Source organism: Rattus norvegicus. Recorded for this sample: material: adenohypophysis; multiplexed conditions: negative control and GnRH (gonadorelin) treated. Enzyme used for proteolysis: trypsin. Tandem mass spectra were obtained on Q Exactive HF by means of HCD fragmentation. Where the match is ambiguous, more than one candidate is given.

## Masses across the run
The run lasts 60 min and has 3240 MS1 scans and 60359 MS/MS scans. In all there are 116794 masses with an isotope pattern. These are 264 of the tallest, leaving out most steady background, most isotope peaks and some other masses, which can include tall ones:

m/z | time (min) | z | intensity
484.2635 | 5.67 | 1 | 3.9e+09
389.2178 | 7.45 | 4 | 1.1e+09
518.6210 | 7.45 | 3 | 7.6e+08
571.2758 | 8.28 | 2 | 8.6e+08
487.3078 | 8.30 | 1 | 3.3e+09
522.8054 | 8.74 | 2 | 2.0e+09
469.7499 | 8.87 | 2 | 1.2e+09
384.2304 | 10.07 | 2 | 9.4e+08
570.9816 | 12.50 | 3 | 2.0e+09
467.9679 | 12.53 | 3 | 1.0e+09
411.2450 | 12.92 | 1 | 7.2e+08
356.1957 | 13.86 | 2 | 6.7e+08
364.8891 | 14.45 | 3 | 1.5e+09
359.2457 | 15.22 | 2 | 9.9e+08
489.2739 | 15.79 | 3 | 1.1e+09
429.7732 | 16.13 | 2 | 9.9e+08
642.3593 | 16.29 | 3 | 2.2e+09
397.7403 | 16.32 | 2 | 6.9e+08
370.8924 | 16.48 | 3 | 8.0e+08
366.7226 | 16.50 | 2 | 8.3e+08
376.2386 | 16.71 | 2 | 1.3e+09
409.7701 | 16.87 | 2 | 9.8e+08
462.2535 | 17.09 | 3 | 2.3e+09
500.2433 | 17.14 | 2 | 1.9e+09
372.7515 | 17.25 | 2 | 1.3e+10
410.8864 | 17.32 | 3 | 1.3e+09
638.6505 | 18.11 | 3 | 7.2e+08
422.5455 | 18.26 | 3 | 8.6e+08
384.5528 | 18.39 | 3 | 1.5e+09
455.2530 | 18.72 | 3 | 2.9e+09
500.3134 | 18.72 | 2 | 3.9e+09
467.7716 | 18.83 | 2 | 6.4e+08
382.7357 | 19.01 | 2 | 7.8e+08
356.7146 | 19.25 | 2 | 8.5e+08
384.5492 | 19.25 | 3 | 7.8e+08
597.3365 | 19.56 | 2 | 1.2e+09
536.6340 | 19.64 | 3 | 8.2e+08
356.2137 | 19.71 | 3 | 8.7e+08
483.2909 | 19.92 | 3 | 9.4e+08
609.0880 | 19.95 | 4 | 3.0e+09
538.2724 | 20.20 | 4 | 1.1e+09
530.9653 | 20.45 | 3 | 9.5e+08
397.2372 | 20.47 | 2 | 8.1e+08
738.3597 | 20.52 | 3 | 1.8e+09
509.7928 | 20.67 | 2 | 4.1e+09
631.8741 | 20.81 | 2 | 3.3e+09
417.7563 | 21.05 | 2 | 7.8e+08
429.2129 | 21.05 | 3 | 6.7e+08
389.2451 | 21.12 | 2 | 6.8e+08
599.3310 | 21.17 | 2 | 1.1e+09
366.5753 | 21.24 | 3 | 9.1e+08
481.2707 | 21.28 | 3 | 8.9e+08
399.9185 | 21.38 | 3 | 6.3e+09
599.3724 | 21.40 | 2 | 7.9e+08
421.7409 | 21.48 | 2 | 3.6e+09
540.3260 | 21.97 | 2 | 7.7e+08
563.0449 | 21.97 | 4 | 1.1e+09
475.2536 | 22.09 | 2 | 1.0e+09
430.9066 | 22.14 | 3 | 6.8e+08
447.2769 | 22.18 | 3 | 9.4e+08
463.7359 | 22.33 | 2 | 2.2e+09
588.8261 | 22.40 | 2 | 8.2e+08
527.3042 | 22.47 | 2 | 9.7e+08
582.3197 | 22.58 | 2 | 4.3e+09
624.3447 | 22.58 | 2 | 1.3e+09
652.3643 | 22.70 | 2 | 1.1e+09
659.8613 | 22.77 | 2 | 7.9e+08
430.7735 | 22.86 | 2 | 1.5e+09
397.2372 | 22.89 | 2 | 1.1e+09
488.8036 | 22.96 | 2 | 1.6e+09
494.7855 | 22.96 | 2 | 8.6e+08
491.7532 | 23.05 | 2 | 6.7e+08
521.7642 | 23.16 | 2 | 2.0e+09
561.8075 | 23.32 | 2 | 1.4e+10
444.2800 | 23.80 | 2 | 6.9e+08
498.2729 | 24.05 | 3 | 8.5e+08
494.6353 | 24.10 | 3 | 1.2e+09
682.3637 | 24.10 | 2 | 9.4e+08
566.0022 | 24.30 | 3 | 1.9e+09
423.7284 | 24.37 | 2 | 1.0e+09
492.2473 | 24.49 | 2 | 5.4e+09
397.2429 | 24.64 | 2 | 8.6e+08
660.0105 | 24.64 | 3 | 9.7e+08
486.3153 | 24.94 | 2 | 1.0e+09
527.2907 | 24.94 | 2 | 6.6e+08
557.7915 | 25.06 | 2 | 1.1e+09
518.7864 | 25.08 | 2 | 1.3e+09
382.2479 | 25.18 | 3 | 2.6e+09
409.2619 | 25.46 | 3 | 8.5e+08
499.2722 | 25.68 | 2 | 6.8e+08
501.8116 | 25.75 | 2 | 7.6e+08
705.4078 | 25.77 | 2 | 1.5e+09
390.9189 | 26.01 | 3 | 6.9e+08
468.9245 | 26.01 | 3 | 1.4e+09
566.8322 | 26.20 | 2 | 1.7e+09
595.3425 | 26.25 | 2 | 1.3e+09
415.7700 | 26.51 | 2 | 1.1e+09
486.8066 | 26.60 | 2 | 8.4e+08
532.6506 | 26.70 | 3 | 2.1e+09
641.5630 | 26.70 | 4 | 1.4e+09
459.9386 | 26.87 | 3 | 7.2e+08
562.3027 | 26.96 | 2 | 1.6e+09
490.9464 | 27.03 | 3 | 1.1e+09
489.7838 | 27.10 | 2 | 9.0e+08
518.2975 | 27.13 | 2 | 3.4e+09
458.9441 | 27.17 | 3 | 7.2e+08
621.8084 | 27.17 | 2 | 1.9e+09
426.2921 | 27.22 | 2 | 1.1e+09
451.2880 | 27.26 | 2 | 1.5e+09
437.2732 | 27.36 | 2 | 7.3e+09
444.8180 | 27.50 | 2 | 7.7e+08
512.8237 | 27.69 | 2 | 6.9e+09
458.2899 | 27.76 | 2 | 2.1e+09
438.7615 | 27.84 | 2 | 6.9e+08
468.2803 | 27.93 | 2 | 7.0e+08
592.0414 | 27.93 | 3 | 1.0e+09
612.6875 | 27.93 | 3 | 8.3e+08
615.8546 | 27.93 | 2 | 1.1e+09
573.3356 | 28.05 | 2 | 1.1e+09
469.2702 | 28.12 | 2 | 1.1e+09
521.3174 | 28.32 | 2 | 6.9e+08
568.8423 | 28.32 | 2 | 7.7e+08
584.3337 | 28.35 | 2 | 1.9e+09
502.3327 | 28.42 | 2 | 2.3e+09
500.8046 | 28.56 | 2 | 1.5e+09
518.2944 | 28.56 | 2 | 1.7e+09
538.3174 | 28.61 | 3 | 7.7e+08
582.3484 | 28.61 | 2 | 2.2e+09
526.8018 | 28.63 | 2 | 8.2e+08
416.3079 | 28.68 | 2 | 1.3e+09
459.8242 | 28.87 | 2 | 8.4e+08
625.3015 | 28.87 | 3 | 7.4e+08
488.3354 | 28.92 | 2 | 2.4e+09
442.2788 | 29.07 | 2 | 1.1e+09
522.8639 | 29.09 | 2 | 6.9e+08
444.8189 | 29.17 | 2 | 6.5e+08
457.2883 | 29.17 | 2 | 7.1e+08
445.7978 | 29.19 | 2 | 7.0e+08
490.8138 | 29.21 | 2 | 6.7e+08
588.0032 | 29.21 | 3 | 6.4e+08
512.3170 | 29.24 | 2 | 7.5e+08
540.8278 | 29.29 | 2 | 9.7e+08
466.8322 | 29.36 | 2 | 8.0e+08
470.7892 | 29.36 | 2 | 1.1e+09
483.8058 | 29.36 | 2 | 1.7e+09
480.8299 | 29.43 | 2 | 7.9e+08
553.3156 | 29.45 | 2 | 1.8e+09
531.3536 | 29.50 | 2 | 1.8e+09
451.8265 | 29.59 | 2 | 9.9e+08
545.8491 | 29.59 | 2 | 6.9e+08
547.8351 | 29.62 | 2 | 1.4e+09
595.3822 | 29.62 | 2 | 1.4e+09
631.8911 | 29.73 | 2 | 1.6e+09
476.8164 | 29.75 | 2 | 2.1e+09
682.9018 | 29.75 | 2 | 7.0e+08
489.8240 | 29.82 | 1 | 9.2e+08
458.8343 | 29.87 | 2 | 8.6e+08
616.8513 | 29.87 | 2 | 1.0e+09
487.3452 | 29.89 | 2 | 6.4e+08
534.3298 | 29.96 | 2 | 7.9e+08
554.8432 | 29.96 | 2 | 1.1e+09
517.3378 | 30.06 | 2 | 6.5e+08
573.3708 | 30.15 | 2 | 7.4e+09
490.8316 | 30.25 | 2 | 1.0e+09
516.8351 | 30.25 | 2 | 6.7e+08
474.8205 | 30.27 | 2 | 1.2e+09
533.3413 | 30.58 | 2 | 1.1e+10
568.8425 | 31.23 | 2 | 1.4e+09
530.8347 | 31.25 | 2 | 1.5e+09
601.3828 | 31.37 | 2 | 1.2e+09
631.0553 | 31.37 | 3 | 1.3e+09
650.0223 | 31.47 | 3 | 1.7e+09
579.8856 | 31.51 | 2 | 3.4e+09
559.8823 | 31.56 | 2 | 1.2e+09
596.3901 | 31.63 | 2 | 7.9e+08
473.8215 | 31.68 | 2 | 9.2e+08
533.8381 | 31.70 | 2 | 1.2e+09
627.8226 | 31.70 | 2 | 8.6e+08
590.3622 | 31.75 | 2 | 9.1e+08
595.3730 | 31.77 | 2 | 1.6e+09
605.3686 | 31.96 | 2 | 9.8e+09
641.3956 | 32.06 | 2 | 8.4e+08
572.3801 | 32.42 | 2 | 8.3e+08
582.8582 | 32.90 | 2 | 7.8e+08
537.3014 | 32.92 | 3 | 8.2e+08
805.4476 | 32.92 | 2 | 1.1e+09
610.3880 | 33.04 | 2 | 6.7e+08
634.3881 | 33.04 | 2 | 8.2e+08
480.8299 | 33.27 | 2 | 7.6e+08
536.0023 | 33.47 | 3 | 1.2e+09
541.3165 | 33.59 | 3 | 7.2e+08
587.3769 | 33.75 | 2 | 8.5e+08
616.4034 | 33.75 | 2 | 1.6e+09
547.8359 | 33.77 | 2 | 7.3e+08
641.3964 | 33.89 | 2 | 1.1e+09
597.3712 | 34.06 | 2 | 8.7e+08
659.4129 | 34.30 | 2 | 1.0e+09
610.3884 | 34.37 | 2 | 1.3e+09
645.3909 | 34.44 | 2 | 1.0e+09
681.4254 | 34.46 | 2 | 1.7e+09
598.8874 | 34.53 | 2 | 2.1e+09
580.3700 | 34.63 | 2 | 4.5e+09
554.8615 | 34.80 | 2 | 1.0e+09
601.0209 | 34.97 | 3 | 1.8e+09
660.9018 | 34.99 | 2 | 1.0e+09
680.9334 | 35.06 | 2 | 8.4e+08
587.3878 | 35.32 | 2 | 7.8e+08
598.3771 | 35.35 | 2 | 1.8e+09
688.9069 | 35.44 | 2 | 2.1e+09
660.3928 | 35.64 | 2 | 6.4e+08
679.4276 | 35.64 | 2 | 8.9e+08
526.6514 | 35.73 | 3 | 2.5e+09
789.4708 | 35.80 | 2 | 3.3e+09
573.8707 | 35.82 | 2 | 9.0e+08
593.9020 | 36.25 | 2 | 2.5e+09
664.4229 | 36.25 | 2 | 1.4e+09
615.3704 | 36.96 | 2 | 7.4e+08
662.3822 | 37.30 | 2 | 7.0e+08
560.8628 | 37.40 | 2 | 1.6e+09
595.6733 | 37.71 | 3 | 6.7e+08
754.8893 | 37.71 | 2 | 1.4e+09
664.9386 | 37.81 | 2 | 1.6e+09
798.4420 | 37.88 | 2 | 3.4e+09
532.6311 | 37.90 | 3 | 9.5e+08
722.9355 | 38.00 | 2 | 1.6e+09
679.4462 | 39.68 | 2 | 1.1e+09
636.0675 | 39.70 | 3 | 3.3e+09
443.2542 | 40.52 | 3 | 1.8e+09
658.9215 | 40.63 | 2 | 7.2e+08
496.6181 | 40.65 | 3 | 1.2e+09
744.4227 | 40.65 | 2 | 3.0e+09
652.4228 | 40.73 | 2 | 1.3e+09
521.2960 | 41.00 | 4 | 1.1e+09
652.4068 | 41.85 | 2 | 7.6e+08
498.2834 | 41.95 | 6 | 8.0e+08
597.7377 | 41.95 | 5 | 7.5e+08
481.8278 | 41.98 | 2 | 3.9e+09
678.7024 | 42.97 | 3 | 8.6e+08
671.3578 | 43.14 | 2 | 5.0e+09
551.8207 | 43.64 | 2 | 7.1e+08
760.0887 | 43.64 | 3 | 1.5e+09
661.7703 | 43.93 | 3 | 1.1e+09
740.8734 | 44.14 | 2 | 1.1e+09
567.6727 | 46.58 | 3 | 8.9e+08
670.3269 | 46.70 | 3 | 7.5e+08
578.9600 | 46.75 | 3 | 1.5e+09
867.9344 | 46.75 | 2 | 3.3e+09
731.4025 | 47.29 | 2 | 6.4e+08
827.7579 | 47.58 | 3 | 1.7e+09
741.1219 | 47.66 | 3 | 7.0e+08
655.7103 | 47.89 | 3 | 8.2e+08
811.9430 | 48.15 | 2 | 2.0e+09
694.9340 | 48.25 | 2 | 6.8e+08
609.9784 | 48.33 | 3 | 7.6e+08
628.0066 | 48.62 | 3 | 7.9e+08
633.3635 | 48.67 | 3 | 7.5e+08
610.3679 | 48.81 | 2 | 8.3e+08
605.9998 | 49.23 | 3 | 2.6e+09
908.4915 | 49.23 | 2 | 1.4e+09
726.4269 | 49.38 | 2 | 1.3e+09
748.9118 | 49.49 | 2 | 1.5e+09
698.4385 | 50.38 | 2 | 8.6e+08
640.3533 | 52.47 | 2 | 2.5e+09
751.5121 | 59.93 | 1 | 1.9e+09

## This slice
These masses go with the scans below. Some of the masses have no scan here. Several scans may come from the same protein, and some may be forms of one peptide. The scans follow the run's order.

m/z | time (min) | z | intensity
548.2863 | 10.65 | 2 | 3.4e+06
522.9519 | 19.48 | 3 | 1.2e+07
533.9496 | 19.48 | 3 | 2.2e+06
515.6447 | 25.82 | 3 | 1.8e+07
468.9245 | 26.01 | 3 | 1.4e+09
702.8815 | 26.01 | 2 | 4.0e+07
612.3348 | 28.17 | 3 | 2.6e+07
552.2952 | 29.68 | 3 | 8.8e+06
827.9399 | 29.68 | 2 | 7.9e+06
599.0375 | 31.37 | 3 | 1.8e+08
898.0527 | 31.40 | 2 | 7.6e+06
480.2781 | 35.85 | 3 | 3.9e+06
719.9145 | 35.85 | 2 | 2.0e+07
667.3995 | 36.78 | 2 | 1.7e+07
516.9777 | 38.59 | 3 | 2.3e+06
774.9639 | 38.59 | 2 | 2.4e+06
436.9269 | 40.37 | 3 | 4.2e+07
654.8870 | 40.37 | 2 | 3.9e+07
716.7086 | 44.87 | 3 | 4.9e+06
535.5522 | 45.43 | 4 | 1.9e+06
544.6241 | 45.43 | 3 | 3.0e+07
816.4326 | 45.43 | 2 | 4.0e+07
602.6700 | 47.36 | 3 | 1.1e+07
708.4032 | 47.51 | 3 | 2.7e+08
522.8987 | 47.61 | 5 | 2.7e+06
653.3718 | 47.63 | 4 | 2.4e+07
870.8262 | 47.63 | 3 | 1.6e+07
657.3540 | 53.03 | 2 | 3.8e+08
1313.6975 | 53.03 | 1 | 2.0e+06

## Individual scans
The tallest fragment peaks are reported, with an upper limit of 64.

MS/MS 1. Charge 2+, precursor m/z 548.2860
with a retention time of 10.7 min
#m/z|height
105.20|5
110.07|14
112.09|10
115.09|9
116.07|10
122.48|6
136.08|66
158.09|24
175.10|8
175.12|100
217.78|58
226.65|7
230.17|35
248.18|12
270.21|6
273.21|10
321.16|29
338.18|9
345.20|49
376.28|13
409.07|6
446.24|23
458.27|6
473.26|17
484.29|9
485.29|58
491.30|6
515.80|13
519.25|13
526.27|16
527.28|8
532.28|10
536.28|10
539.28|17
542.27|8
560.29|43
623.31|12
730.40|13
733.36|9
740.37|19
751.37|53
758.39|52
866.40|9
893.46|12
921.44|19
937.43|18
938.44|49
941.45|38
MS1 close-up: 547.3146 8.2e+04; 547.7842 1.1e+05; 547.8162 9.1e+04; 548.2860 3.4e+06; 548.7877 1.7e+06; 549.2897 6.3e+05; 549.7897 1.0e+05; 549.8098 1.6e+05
Fragment annotation: y1 at 175.12 | y2 at 338.18 | y4 at 536.28 | y5 at 623.31 | y6 at 751.37 | b1 at 345.20 | b2 at 473.26 | b3 at 560.29 | b5 at 758.39 | b6 at 921.44 | y1-NH3 at 158.09 | y2-NH3 at 321.16 | y4-NH3 at 519.25 | y6-H2O at 733.36 | b3-H2O at 542.27 | b5-H2O at 740.37 | a6 at 893.46 | prec-H2O++ at 539.28 | immonium R-NH3 at 112.09 | immonium Y at 136.08 | cleaved tag at 230.17
Rank 1: [+229.1629]-DQSPTYR
Match probability: 95%
Source protein: Alpha-1-antiproteinase (Serpina1, P17475)

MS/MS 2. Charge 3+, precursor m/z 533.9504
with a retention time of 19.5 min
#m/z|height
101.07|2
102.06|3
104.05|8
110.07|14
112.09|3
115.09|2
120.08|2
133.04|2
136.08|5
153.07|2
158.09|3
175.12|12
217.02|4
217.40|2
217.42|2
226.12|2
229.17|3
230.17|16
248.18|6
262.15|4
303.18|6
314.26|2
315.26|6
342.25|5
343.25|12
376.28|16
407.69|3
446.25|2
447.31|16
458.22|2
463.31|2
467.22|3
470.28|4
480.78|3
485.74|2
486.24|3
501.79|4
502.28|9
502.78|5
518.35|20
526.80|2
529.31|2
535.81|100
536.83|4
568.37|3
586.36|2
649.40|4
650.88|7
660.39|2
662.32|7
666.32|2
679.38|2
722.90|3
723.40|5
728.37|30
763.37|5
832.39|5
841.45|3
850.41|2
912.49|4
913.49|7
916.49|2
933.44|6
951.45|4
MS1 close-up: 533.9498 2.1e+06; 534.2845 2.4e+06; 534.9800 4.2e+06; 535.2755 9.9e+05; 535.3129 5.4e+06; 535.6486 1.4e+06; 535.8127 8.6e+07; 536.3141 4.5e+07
Fragment annotation: y1 at 376.28 | y2 at 447.31 | y3 at 518.35 | y4 at 649.40 | b2 at 446.25 | b4 at 662.32 | b5 at 763.37 | b6 at 850.41 | b7 at 951.45 | b6-H2O at 832.39 | b7-H2O at 933.44 | immonium E at 102.06 | immonium M at 104.05 | cleaved tag at 230.17
Rank 1: [+229.1629]-SESETSTMAAK[+229.1629]
Match probability: 99%
Source protein: Uncharacterized protein RGD1308601_predicted (Ark2n, A6KMV4)

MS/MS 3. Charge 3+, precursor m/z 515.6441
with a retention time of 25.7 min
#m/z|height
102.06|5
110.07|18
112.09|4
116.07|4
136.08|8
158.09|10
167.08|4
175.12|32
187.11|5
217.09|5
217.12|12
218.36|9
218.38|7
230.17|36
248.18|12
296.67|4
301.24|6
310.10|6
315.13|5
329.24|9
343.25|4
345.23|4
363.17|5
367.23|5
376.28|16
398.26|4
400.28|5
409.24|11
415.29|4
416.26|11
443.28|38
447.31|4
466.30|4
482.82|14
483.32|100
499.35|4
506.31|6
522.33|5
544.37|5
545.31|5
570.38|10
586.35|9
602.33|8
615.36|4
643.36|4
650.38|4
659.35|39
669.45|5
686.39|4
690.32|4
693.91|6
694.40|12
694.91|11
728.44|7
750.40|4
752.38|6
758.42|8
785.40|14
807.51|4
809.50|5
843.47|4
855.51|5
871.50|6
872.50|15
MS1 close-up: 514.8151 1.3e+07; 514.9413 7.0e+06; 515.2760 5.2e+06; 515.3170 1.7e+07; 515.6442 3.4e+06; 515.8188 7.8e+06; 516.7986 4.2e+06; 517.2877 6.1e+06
Fragment annotation: y1 at 175.12 | y5 at 615.36 | y6 at 728.44 | y7 at 843.47 | b3++ at 409.24 | b5++ at 522.33 | b6++ at 586.35 | b7++ at 650.38 | y1-NH3 at 158.09 | immonium R-NH3 at 112.09 | cleaved tag at 230.17
Rank 1: [+229.1629]-K[+229.1629]DDLLQQAR
Match probability: 90%
Source protein: E3 ubiquitin-protein ligase AMFR (Amfr, A0A0G2K437)

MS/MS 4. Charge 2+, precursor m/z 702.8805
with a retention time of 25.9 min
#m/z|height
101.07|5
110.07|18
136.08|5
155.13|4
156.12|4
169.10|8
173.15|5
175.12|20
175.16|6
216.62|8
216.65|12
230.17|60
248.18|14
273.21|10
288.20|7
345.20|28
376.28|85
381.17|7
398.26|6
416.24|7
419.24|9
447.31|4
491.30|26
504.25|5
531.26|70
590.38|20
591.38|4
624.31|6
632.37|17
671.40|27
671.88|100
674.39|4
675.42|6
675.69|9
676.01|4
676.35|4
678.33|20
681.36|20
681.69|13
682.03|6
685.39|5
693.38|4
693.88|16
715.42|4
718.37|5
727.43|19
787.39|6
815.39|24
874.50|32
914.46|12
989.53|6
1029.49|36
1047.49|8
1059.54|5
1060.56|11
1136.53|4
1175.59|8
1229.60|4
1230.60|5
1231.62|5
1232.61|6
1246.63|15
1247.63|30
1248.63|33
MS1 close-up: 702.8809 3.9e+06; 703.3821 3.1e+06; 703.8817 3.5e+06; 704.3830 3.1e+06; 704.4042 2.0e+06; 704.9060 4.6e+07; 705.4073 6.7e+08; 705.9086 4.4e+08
Fragment annotation: y1 at 376.28 | y2 at 491.30 | y3 at 590.38 | y4 at 727.43 | y5 at 874.50 | y6 at 989.53 | y7 at 1060.56 | b1 at 345.20 | b2 at 416.24 | b3 at 531.26 | b4 at 678.33 | b5 at 815.39 | b6 at 914.46 | b7 at 1029.49 | prec-H2O++ at 693.88 | immonium H at 110.07 | cleaved tag at 230.17
Rank 1: [+229.1629]-DADFHVDK[+229.1629]
Match probability: 99%
Source protein: Alpha-1-antiproteinase (Serpina1, P17475)

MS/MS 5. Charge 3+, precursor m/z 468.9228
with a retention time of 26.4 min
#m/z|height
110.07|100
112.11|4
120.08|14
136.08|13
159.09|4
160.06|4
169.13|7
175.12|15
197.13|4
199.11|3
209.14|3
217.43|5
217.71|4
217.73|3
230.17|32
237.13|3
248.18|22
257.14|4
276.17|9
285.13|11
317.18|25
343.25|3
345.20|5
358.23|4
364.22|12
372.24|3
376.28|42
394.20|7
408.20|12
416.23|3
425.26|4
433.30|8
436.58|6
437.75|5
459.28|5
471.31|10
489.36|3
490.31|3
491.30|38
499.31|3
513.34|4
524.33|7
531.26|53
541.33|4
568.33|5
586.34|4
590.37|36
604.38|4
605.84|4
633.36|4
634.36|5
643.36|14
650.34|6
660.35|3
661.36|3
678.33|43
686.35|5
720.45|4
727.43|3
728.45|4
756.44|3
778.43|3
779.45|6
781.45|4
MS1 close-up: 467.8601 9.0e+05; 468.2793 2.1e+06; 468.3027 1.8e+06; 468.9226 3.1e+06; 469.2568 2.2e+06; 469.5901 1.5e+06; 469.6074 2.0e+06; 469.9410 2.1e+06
Same neutral mass as scan 4, at another charge and at about the same time. Shared peaks include that scan's b1, b2, b3, b4, y1, y2, y3 and y4.
Fragment annotation: y1 at 376.28 | y2 at 491.30 | y3 at 590.37 | y4 at 727.43 | y4++ at 364.22 | y5++ at 437.75 | b1 at 345.20 | b2 at 416.23 | b3 at 531.26 | b4 at 678.33 | b5++ at 408.20 | a4 at 650.34 | HV-CO internal at 209.14 | HV internal at 237.13 | FH-CO internal at 257.14 | FH internal at 285.13 | immonium H at 110.07 | immonium F at 120.08 | cleaved tag at 230.17
Rank 1: [+229.1629]-DADFHVDK[+229.1629]
Match probability: 99%
Source protein: Alpha-1-antiproteinase (Serpina1, P17475)

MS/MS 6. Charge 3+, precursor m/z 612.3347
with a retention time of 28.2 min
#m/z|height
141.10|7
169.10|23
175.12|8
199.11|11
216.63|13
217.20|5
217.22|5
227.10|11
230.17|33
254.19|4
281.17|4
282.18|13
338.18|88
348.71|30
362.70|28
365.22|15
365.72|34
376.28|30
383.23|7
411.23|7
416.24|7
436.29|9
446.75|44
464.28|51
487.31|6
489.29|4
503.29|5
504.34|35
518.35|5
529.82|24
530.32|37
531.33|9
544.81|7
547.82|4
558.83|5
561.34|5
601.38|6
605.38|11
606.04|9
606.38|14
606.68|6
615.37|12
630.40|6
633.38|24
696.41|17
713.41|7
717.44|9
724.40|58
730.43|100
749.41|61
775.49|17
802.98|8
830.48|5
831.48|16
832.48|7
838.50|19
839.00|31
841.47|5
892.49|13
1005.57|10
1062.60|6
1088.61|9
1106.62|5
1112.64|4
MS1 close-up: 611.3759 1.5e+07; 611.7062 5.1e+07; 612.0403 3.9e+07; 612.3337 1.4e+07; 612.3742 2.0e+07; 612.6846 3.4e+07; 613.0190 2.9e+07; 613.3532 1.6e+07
Fragment annotation: y1 at 175.12 | y2 at 338.18 | b3 at 531.33 | b4 at 630.40 | b5 at 717.44 | b12++ at 749.41 | cleaved tag at 230.17
Rank 1: [+229.1629]-TLSVSPSVERPDYR
Match probability: 90%
Source protein: Methionine synthase (Mtr, Q9Z2Q4)
Probably mixed in: [+229.1629]-PHPYPALTPEQK[+229.1629] (3+), giving y1 at 376.28 | b2 at 464.28 | y2 at 504.34 | b3 at 561.34 | y3 at 633.38 | b4 at 724.40 | y4 at 730.43 | y5 at 831.48 | b6 at 892.49 | b7 at 1005.57 | b8 at 1106.62

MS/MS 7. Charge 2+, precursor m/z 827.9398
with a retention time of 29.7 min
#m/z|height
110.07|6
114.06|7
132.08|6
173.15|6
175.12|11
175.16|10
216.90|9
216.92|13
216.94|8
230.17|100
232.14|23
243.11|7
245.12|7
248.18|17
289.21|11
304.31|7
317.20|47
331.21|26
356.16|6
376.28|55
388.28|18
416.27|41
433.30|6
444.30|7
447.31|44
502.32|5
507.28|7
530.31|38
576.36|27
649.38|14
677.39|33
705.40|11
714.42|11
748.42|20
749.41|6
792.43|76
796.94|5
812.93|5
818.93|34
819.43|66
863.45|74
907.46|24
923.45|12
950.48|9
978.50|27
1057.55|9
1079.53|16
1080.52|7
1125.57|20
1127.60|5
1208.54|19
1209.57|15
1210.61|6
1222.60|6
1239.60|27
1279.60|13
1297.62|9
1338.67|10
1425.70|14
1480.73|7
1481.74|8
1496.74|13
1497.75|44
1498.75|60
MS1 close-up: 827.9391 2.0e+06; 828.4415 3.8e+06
Fragment annotation: y1 at 376.28 | y2 at 447.31 | y3 at 576.36 | y4 at 705.40 | y5 at 792.43 | y6 at 907.46 | y7 at 978.50 | y8 at 1125.57 | y9 at 1239.60 | y10 at 1338.67 | b1 at 317.20 | b2 at 416.27 | b3 at 530.31 | b4 at 677.39 | b5 at 748.42 | b6 at 863.45 | b7 at 950.48 | b8 at 1079.53 | b10 at 1279.60 | a1 at 289.21 | a2 at 388.28 | a3 at 502.32 | a4 at 649.38 | prec-H2O++ at 818.93 | prec-NH3++ at 819.43 | cleaved tag at 230.17
Rank 1: [+229.1629]-SVNFADSEEAK[+229.1629]
Match probability: 99%
Source protein: Alpha-1-antiproteinase (Serpina1, P17475)

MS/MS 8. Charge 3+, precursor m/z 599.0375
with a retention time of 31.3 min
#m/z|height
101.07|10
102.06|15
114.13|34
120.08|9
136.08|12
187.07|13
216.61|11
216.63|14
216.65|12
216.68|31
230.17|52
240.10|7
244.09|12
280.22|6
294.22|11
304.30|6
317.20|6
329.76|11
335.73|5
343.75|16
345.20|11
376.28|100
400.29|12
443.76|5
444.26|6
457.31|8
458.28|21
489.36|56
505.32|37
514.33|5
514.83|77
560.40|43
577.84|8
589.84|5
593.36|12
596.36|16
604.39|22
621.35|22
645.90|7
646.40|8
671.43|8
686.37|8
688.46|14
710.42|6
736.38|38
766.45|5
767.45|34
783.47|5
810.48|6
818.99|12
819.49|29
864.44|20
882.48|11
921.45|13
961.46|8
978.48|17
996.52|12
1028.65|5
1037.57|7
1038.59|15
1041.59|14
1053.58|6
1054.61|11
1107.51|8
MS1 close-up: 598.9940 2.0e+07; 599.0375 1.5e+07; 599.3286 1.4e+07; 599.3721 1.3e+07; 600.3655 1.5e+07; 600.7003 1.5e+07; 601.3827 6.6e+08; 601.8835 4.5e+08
Fragment annotation: y1 at 376.28 | y2 at 505.32 | y3 at 604.39 | y4 at 767.45 | y5 at 882.48 | y6 at 996.52 | b1++ at 294.22 | b2++ at 343.75 | b3++ at 400.29 | b4++ at 457.31 | b5 at 1028.65 | b5++ at 514.83 | b6++ at 596.36 | b7++ at 645.90 | b8++ at 710.42 | prec-NH3+++ at 593.36 | immonium E at 102.06 | immonium Y at 136.08 | cleaved tag at 230.17 | b7++ M+1 at 646.40
Rank 1: [+229.1629]-K[+229.1629]VINDYVEK[+229.1629]
Match probability: 99%
Source protein: Alpha-1-antiproteinase (Serpina1, P17475)
Probably mixed in: [+229.1629]-DIYDQGGEQAIK[+229.1629] (3+), giving b2 at 458.28 | y2 at 489.36 | y3 at 560.40 | b3 at 621.35 | y4 at 688.46 | b4 at 736.38 | b5 at 864.44 | b6 at 921.45 | b7 at 978.48

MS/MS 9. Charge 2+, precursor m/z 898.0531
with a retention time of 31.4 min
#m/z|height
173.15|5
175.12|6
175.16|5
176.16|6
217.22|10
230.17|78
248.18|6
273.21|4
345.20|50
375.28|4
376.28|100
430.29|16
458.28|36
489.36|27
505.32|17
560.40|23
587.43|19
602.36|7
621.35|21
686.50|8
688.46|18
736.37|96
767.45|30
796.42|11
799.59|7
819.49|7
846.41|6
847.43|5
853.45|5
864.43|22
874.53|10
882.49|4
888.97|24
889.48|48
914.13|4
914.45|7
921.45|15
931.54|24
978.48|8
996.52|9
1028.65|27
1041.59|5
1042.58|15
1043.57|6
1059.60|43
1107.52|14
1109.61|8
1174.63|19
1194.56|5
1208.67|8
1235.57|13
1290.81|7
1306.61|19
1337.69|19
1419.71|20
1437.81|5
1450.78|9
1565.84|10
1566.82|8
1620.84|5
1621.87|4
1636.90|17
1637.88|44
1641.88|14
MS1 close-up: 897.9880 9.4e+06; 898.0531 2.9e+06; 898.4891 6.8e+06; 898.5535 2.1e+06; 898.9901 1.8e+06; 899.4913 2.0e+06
Same neutral mass as scan 8, at another charge and at about the same time. Recurring here: scan 8's b5, y1, y2, y4, y5 and y6.
Fragment annotation: y1 at 376.28 | y2 at 505.32 | y4 at 767.45 | y5 at 882.49 | y6 at 996.52 | y7 at 1109.61 | y8 at 1208.67 | b1 at 587.43 | b2 at 686.50 | b3 at 799.59 | b5 at 1028.65 | cleaved tag at 230.17
Rank 1: [+229.1629]-K[+229.1629]VINDYVEK[+229.1629]
Match probability: 99%
Source protein: Alpha-1-antiproteinase (Serpina1, P17475)
Probably mixed in: [+229.1629]-DIYDQGGEQAIK[+229.1629] (2+), giving b2 at 458.28 | y2 at 489.36 | y3 at 560.40 | b3 at 621.35 | y4 at 688.46 | b4 at 736.37 | b5 at 864.43 | y6 at 874.53 | b6 at 921.45 | y7 at 931.54 | b7 at 978.48 | y8 at 1059.60 | b8 at 1107.52 | y9 at 1174.63 | b9 at 1235.57 | b10 at 1306.61 | y10 at 1337.69 | y11 at 1450.78

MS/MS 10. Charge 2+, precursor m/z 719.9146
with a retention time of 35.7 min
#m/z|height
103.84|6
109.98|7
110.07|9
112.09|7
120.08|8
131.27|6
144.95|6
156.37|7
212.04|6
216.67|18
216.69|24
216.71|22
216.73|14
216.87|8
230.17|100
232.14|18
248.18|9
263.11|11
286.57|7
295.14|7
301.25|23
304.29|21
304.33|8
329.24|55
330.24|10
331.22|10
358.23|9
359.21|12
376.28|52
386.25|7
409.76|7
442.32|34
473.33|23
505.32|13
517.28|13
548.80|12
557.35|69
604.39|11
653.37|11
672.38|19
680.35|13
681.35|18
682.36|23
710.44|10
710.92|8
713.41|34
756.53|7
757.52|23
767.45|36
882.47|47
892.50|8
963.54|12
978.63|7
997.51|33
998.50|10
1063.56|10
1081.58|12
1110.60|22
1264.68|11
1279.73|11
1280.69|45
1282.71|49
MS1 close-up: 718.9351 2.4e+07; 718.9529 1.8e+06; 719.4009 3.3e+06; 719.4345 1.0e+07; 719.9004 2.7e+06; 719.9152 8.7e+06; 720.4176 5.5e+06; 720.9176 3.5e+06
Against scan 8, the neutral mass is about 356.28 Da lighter. Recurring here: that scan's y1, y2, y3, y4 and y5. Shifted by that mass: that scan's b5 to 672.38 (b4 here).
Fragment annotation: y1 at 376.28 | y2 at 505.32 | y3 at 604.39 | y4 at 767.45 | y5 at 882.47 | y6 at 997.51 | y7 at 1110.60 | b1 at 329.24 | b2 at 442.32 | b3 at 557.35 | b4 at 672.38 | b7 at 1063.56 | a1 at 301.25 | prec-H2O++ at 710.92 | cleaved tag at 230.17
Rank 1: [+229.1629]-VIN[+0.9840]DYVEK[+229.1629]
Match probability: 99%
Source protein: Alpha-1-antiproteinase (Serpina1, P17475)

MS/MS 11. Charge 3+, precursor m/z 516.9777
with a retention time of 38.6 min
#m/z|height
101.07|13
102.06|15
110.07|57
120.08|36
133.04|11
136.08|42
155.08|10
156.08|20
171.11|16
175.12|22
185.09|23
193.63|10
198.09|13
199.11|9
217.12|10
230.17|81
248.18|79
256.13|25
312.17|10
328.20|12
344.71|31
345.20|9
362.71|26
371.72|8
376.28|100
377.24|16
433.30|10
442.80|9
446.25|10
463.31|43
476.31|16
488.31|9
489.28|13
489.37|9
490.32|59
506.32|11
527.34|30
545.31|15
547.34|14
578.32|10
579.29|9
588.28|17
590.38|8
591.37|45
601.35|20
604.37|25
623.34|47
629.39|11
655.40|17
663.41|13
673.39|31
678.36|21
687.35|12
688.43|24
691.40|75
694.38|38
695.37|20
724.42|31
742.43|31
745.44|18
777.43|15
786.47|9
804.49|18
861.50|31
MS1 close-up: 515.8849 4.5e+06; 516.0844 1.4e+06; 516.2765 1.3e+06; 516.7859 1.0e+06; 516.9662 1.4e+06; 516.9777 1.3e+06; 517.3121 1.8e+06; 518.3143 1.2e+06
Fragment annotation: y1 at 376.28 | y2 at 490.32 | y3 at 591.37 | y4++ at 344.71 | y5 at 745.44 | b1 at 377.24 | b2 at 476.31 | b3 at 547.34 | b4 at 604.37 | b5 at 691.40 | b6 at 804.49 | b7 at 861.50 | b5-H2O at 673.39 | b6-H2O at 786.47 | a5 at 663.41 | GPT internal at 256.13 | immonium F at 120.08 | cleaved tag at 230.17
Rank 1: [+229.1629]-FVAGSLGPTNK[+229.1629]
Match probability: 99%
Source protein: Methionine synthase (Mtr, Q9Z2Q4)

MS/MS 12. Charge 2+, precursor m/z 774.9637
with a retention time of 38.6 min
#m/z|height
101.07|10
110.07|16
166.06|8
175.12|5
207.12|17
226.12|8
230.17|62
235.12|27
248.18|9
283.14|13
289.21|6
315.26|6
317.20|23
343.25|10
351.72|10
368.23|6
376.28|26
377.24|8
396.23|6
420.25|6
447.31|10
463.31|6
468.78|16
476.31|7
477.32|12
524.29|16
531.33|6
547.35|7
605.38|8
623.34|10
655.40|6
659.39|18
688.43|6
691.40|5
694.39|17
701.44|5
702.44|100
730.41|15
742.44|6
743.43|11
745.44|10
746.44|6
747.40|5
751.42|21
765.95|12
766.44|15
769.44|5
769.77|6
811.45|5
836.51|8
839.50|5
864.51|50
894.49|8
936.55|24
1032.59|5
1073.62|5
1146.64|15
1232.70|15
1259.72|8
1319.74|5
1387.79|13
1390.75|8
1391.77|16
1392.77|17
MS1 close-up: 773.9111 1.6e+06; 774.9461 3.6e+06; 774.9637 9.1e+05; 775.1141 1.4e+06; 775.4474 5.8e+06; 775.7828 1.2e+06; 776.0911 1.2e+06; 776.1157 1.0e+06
Same neutral mass as scan 11, at another charge and at about the same time. Recurring here: that scan's b1, b2, b3, b5, y1 and y5.
Fragment annotation: y1 at 376.28 | y4 at 688.43 | y5 at 745.44 | y9 at 1073.62 | b1 at 377.24 | b2 at 476.31 | b3 at 547.35 | b5 at 691.40 | prec-NH3++ at 766.44 | cleaved tag at 230.17
Rank 1: [+229.1629]-FVAGSLGPTNK[+229.1629]
Match probability: 90%
Source protein: Methionine synthase (Mtr, Q9Z2Q4)
Probably mixed in: [+229.1629]-ISTYGLPAGGIQPHPQTK[+229.1629] (3+), giving y2 at 477.32 | b3 at 531.33 | y3 at 605.38 | y4 at 702.44 | b5 at 751.42 | y5 at 839.50 | b6 at 864.51 | y6 at 936.55 | b8 at 1032.59 | b10 at 1146.64 | b11 at 1259.72 | b12 at 1387.79

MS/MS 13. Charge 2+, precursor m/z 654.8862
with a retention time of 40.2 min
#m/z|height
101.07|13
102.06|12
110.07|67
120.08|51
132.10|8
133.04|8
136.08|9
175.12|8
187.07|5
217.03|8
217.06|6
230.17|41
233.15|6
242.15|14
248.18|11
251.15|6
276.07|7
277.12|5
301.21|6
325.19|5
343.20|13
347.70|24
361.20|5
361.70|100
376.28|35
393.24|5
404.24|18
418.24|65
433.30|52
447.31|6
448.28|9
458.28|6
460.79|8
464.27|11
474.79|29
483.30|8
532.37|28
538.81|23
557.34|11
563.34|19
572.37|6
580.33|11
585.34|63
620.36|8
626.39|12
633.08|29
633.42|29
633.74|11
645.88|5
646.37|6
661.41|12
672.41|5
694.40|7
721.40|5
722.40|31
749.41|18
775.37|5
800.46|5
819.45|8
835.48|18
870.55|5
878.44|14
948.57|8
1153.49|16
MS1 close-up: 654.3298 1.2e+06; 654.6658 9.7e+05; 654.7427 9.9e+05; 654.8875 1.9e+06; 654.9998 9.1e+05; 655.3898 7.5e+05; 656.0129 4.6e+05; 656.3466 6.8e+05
Fragment annotation: y1 at 132.10 | y2 at 233.15 | b1 at 301.21 | b2 at 448.28 | b3 at 585.34 | b4 at 722.40 | b4++ at 361.70 | b5 at 835.48 | b5++ at 418.24 | b6 at 948.57 | b6++ at 474.79 | b7++ at 538.81 | y3-H2O at 343.20 | b8-H2O++ at 580.33 | a3 at 557.34 | a4 at 694.40 | prec-H2O++ at 645.88 | prec-NH3++ at 646.37 | LQ internal at 242.15 | HL internal at 251.15 | immonium Q at 101.07 | immonium H at 110.07 | immonium F at 120.08 | cleaved tag at 230.17
Rank 1: [+229.1629]-AFHHLLQTL
Match probability: 99%
Source protein: Alpha-1-antiproteinase (Serpina1, P17475)

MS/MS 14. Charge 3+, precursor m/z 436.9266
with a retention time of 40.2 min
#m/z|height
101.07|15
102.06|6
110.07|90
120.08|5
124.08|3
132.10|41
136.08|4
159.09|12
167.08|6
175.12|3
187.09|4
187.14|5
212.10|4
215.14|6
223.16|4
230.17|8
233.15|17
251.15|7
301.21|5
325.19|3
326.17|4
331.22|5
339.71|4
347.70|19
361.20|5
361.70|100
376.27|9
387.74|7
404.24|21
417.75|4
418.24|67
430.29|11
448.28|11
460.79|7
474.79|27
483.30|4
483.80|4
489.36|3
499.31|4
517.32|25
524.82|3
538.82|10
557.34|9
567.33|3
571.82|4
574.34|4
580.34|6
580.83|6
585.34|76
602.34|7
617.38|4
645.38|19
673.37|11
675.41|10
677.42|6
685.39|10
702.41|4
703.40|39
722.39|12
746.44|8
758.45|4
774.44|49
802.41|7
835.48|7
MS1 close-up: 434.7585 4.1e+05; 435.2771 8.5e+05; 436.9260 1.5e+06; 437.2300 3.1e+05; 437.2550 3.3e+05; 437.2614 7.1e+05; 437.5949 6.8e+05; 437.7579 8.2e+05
The same neutral mass as scan 13, at another charge and at about the same time. The peaks in common include that scan's b4, b4++, b5, b5++, b6++, b7++, y1 and y2.
Fragment annotation: y1 at 132.10 | y2 at 233.15 | b1 at 301.21 | b2 at 448.28 | b3 at 585.34 | b4 at 722.39 | b4++ at 361.70 | b5 at 835.48 | b5++ at 418.24 | b6++ at 474.79 | b7++ at 538.82 | y2-H2O at 215.14 | b3-H2O at 567.33 | b8-H2O++ at 580.34 | a3 at 557.34 | HL-CO internal at 223.16 | HL internal at 251.15 | immonium Q at 101.07 | immonium H at 110.07 | immonium F at 120.08 | cleaved tag at 230.17
Rank 1: [+229.1629]-AFHHLLQTL
Match probability: 99%
Source protein: Alpha-1-antiproteinase (Serpina1, P17475)

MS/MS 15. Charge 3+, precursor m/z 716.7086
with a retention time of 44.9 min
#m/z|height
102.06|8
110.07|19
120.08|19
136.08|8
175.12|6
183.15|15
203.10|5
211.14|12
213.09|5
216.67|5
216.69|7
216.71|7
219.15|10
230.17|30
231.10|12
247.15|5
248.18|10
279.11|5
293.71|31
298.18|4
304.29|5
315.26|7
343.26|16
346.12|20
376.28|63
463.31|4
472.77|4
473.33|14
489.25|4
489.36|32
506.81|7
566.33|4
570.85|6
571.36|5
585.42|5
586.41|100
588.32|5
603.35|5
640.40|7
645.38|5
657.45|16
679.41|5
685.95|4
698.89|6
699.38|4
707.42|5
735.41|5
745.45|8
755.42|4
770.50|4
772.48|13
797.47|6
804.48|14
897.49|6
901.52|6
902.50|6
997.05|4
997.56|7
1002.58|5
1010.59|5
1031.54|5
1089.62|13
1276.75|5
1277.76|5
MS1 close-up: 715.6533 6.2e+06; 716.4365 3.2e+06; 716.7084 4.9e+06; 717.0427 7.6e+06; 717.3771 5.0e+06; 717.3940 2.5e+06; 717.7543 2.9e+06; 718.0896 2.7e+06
Fragment annotation: y1 at 376.28 | y2 at 489.36 | y3 at 586.41 | y3++ at 293.71 | y4 at 657.45 | y5 at 772.48 | y6 at 901.52 | y7 at 1002.58 | b2 at 247.15 | y12-H2O++ at 735.41 | a2 at 219.15 | PL-CO internal at 183.15 | TE-CO internal at 203.10 | PL internal at 211.14 | TE-H2O internal at 213.09 | TE internal at 231.10 | TED internal at 346.12 | immonium E at 102.06 | immonium F at 120.08 | cleaved tag at 230.17
Rank 1: VFNNDADLSGITEDAPLK[+229.1629]
Match probability: 90%
Source protein: Alpha-1-antiproteinase (Serpina1, P17475)

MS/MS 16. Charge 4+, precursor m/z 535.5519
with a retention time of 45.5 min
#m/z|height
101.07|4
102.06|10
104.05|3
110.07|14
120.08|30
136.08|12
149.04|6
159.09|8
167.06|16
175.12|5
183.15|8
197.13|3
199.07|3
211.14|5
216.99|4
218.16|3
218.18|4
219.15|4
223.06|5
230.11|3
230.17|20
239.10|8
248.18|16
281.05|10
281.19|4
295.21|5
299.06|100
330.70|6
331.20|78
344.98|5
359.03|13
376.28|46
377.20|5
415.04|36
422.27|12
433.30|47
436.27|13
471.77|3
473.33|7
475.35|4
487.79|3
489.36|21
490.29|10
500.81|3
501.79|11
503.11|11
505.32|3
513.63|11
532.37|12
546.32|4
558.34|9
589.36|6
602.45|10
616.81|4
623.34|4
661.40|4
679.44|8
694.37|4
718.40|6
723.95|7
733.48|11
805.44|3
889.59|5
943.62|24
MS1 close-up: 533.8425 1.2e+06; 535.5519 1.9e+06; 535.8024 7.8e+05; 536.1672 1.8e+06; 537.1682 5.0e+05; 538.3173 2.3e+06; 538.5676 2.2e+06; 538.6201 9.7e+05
Fragment annotation: y1 at 376.28 | y2 at 433.30 | y3 at 532.37 | y4 at 679.44 | b1 at 377.20 | b2 at 490.29 | b3 at 589.36 | b4 at 718.40 | b5 at 805.44 | immonium Q at 101.07 | immonium E at 102.06 | immonium M at 104.05 | immonium F at 120.08 | cleaved tag at 230.17
Rank 1: [+229.1629]-M[+15.9949]IVESETQSPLFVGK[+229.1629]
Match probability: 99%
Source protein: Alpha-1-antiproteinase (Serpina1, P17475)

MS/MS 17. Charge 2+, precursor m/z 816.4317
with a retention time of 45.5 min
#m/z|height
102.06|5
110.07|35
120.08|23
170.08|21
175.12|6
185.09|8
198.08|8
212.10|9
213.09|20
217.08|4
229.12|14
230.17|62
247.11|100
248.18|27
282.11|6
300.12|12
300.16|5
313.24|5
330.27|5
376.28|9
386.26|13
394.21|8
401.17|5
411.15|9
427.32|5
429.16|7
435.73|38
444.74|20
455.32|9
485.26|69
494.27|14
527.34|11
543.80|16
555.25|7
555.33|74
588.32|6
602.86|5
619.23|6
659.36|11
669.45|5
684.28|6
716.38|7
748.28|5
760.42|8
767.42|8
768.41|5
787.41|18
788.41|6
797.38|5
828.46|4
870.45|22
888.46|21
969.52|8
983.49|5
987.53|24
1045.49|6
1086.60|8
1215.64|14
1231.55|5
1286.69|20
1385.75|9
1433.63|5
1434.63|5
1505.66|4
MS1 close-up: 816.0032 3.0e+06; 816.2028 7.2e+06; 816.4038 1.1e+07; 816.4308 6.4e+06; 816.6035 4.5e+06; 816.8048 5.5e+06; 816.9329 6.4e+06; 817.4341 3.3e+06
Fragment annotation: y2 at 247.11 | b4 at 588.32 | b5 at 659.36 | b6 at 716.38 | b7 at 787.41 | b8 at 888.46 | b9 at 987.53 | b10 at 1086.60 | b11 at 1215.64 | b12 at 1286.69 | b13 at 1385.75 | b8-H2O at 870.45 | b9-H2O at 969.52 | VEA internal at 300.16 | immonium E at 102.06 | cleaved tag at 230.17
Rank 1: [+229.1629]-GTEAAGATVVEAVPM
Match probability: 99%
Source protein: Alpha-1-antiproteinase (Serpina1, P17475)

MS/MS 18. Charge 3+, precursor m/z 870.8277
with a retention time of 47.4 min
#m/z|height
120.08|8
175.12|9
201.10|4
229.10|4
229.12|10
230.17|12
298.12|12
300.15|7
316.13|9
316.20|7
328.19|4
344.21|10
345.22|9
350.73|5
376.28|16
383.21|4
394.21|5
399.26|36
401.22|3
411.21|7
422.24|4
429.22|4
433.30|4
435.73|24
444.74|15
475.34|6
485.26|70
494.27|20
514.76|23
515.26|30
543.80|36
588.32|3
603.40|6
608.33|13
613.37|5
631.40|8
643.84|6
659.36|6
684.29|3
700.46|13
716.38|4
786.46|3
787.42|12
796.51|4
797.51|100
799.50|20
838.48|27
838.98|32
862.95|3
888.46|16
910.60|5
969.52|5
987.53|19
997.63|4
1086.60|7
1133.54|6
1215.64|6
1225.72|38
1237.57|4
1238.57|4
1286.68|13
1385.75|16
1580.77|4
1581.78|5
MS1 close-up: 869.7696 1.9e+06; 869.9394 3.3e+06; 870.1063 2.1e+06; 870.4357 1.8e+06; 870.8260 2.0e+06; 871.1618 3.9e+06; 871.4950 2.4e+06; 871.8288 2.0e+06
Relative to scan 17, the neutral mass is about 978.61 Da heavier. Shared peaks include scan 17's b6, b7, b8, b9, b10, b11, b12 and b13. Shifted by that mass: that scan's y2 to 1225.72 (y9 here).
Fragment annotation: y1 at 376.28 | y2 at 475.34 | y3 at 603.40 | y4 at 700.46 | y4++ at 350.73 | y5 at 797.51 | y5++ at 399.26 | y6 at 910.60 | y7 at 997.63 | y9 at 1225.72 | y9++ at 613.37 | b4 at 588.32 | b5 at 659.36 | b6 at 716.38 | b7 at 787.42 | b8 at 888.46 | b9 at 987.53 | b10 at 1086.60 | b11 at 1215.64 | b12 at 1286.68 | b13 at 1385.75 | b9-H2O at 969.52 | PM-CO internal at 201.10 | PM internal at 229.10 | VE internal at 229.12 | PMS-H2O internal at 298.12 | VEA internal at 300.15 | PMS internal at 316.13 | VVE internal at 328.19 | PPQV internal at 422.24 | cleaved tag at 230.17
Rank 1: [+229.1629]-GTEAAGATVVEAVPMSLPPQVK[+229.1629]
Match probability: 99%
Source protein: Alpha-1-antiproteinase (Serpina1, P17475)

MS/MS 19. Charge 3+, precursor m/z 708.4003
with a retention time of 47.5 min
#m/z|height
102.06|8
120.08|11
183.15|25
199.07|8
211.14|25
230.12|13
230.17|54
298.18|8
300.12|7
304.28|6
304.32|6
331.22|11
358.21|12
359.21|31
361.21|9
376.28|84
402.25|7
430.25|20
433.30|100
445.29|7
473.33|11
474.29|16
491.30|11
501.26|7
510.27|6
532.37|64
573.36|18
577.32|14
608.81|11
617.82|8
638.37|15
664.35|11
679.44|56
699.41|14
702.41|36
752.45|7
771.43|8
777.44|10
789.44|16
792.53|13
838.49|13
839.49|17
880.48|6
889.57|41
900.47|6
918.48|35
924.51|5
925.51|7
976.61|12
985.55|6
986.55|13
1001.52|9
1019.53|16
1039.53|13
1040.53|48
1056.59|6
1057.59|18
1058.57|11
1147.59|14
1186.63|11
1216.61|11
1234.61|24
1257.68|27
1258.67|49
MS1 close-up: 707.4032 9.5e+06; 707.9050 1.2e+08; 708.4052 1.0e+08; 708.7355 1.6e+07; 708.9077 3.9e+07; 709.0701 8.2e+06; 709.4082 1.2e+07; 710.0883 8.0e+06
Compared with scan 16, the neutral mass is about 16.00 Da lighter. Recurring here: that scan's y1, y2, y3 and y4. Moved by the same mass: scan 16's b1 to 361.21, b2 to 474.29, b3 to 573.36, b4 to 702.41, b5 to 789.44.
Fragment annotation: y1 at 376.28 | y2 at 433.30 | y3 at 532.37 | y4 at 679.44 | y5 at 792.53 | y6 at 889.57 | y6++ at 445.29 | y7 at 976.61 | b1 at 361.21 | b2 at 474.29 | b3 at 573.36 | b4 at 702.41 | b5 at 789.44 | b6 at 918.48 | b7 at 1019.53 | b8 at 1147.59 | b9 at 1234.61 | b5-H2O at 771.43 | b6-H2O at 900.47 | b7-H2O at 1001.52 | b9-H2O at 1216.61 | PL-CO internal at 183.15 | PL internal at 211.14 | TQ internal at 230.12 | SPL internal at 298.18 | PLF internal at 358.21 | immonium E at 102.06 | immonium F at 120.08 | cleaved tag at 230.17
Rank 1: [+229.1629]-MIVESETQSPLFVGK[+229.1629]
Match probability: 99%
Source protein: Alpha-1-antiproteinase (Serpina1, P17475)

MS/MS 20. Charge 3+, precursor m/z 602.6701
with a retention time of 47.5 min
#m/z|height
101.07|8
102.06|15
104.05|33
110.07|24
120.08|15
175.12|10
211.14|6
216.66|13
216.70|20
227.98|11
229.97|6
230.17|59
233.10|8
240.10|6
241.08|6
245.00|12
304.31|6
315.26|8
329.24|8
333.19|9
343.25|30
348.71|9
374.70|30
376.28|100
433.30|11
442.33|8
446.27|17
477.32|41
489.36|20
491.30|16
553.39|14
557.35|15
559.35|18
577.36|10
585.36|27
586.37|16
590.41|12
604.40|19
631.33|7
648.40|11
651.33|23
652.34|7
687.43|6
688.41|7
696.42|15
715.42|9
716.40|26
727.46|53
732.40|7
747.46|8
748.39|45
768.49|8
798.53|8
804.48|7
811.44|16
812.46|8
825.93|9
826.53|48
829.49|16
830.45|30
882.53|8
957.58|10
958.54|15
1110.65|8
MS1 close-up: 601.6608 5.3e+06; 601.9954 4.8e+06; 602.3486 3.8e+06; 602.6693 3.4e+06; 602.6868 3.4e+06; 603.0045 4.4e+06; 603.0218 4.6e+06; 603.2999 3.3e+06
Fragment annotation: y1 at 376.28 | y2 at 491.30 | y3 at 651.33 | y4 at 748.39 | y4++ at 374.70 | b1 at 329.24 | b2 at 442.33 | b3 at 557.35 | b5 at 727.46 | b6 at 826.53 | b7 at 957.58 | a6 at 798.53 | immonium M at 104.05 | cleaved tag at 230.17
Rank 1: [+229.1629]-VIDLGVMTPC[+57.0215]DK[+229.1629]
Match probability: 99%
Source protein: Methionine synthase (Mtr, Q9Z2Q4)

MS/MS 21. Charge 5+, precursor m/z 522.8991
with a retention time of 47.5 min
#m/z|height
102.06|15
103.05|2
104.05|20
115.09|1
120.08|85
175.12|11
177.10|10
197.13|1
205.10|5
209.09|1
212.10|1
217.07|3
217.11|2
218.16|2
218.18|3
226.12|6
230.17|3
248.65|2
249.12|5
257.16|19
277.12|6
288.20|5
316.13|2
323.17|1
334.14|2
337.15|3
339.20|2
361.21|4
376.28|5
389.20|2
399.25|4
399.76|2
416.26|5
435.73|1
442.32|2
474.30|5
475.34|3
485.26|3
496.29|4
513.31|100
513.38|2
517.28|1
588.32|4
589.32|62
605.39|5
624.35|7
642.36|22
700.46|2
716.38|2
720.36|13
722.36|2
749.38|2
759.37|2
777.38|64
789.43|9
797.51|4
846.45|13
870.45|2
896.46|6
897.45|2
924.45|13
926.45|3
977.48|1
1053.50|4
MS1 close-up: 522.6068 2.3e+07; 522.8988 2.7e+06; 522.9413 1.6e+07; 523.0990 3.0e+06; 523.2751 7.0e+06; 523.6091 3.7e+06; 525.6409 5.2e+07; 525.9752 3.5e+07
The same neutral mass as scan 18, in a different charge state and at about the same time. The peaks in common include scan 18's b4, b6, y1, y2, y4 and y5.
Fragment annotation: y1 at 376.28 | y2 at 475.34 | y4 at 700.46 | y5 at 797.51 | b3 at 517.28 | b4 at 588.32 | b6 at 716.38 | b8-H2O at 870.45 | immonium E at 102.06 | immonium M at 104.05 | cleaved tag at 230.17
Rank 1: [+229.1629]-GTEAAGATVVEAVPMSLPPQVK[+229.1629]
Match probability: 90%
Source protein: Alpha-1-antiproteinase (Serpina1, P17475)

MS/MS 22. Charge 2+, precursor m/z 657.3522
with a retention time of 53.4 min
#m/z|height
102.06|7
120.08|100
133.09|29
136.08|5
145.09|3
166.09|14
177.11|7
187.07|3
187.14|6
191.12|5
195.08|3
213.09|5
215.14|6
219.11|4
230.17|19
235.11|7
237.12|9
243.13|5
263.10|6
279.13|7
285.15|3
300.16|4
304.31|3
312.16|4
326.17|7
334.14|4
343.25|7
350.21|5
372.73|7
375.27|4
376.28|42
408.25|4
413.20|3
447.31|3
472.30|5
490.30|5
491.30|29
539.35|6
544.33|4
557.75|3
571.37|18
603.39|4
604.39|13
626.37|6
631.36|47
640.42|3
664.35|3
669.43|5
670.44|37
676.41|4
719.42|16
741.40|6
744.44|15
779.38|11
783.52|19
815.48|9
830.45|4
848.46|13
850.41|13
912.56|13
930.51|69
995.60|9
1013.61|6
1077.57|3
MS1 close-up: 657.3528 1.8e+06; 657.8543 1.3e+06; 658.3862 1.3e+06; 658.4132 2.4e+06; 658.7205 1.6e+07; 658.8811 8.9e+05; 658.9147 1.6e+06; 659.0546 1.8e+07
Fragment annotation: y1 at 166.09 | y2 at 237.12 | b1 at 343.25 | b4 at 631.36 | b5 at 744.44 | b6 at 815.48 | b7 at 930.51 | b8 at 1077.57 | y2-H2O at 219.11 | y7-H2O at 779.38 | LAD internal at 300.16 | ADF internal at 334.14 | immonium F at 120.08 | cleaved tag at 230.17
Rank 1: [+229.1629]-ISSNLADFAF
Match probability: 99%
Source protein: Alpha-1-antiproteinase (Serpina1, P17475)

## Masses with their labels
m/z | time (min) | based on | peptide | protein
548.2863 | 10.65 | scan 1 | [+229.1629]-DQSPTYR | Serpina1
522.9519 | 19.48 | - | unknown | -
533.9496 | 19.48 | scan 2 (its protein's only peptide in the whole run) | [+229.1629]-SESETSTMAAK[+229.1629] | Ark2n (rests on one peptide)
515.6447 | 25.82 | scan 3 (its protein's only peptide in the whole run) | [+229.1629]-K[+229.1629]DDLLQQAR | Amfr (rests on one peptide)
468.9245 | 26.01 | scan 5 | [+229.1629]-DADFHVDK[+229.1629] | Serpina1
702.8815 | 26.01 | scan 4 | [+229.1629]-DADFHVDK[+229.1629] | Serpina1
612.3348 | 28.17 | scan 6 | [+229.1629]-TLSVSPSVERPDYR | Mtr
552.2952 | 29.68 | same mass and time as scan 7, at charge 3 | [+229.1629]-SVNFADSEEAK[+229.1629] | Serpina1
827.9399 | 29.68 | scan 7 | [+229.1629]-SVNFADSEEAK[+229.1629] | Serpina1
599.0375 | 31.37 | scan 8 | [+229.1629]-K[+229.1629]VINDYVEK[+229.1629] | Serpina1
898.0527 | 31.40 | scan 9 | [+229.1629]-K[+229.1629]VINDYVEK[+229.1629] | Serpina1
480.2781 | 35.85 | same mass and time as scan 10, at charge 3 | [+229.1629]-VIN[+0.9840]DYVEK[+229.1629] | Serpina1
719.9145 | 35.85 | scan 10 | [+229.1629]-VIN[+0.9840]DYVEK[+229.1629] | Serpina1
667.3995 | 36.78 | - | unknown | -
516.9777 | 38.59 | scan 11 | [+229.1629]-FVAGSLGPTNK[+229.1629] | Mtr
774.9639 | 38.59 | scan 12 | [+229.1629]-FVAGSLGPTNK[+229.1629] | Mtr
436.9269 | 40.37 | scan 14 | [+229.1629]-AFHHLLQTL | Serpina1
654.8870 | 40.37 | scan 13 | [+229.1629]-AFHHLLQTL | Serpina1
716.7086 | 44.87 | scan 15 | VFNNDADLSGITEDAPLK[+229.1629] | Serpina1
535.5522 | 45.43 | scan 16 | [+229.1629]-M[+15.9949]IVESETQSPLFVGK[+229.1629] | Serpina1
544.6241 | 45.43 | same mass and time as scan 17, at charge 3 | [+229.1629]-GTEAAGATVVEAVPM | Serpina1
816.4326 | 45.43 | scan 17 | [+229.1629]-GTEAAGATVVEAVPM | Serpina1
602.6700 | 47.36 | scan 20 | [+229.1629]-VIDLGVMTPC[+57.0215]DK[+229.1629] | Mtr
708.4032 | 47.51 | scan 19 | [+229.1629]-MIVESETQSPLFVGK[+229.1629] | Serpina1
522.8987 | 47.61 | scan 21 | [+229.1629]-GTEAAGATVVEAVPMSLPPQVK[+229.1629] | Serpina1
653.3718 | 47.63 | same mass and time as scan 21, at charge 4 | [+229.1629]-GTEAAGATVVEAVPMSLPPQVK[+229.1629] | Serpina1
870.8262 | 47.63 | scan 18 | [+229.1629]-GTEAAGATVVEAVPMSLPPQVK[+229.1629] | Serpina1
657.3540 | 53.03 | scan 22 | [+229.1629]-ISSNLADFAF | Serpina1
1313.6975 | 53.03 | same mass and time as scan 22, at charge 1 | [+229.1629]-ISSNLADFAF | Serpina1

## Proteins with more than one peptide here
- Scans 1, 4, 5, 7, 8, 9, 10, 13, 14, 15, 16, 17, 18, 19, 21 and 22: 11 peptides of Alpha-1-antiproteinase (Serpina1, P17475). These scans cover residues 36-42, 44-53, 113-121, 162-181, 223-230, 329-346, 362-383 and 391-405 of its 411 residues.
- Scans 6, 11, 12 and 20: 3 peptides of Methionine synthase (Mtr, Q9Z2Q4). These scans cover residues 128-152 and 791-802 of its 1253 residues.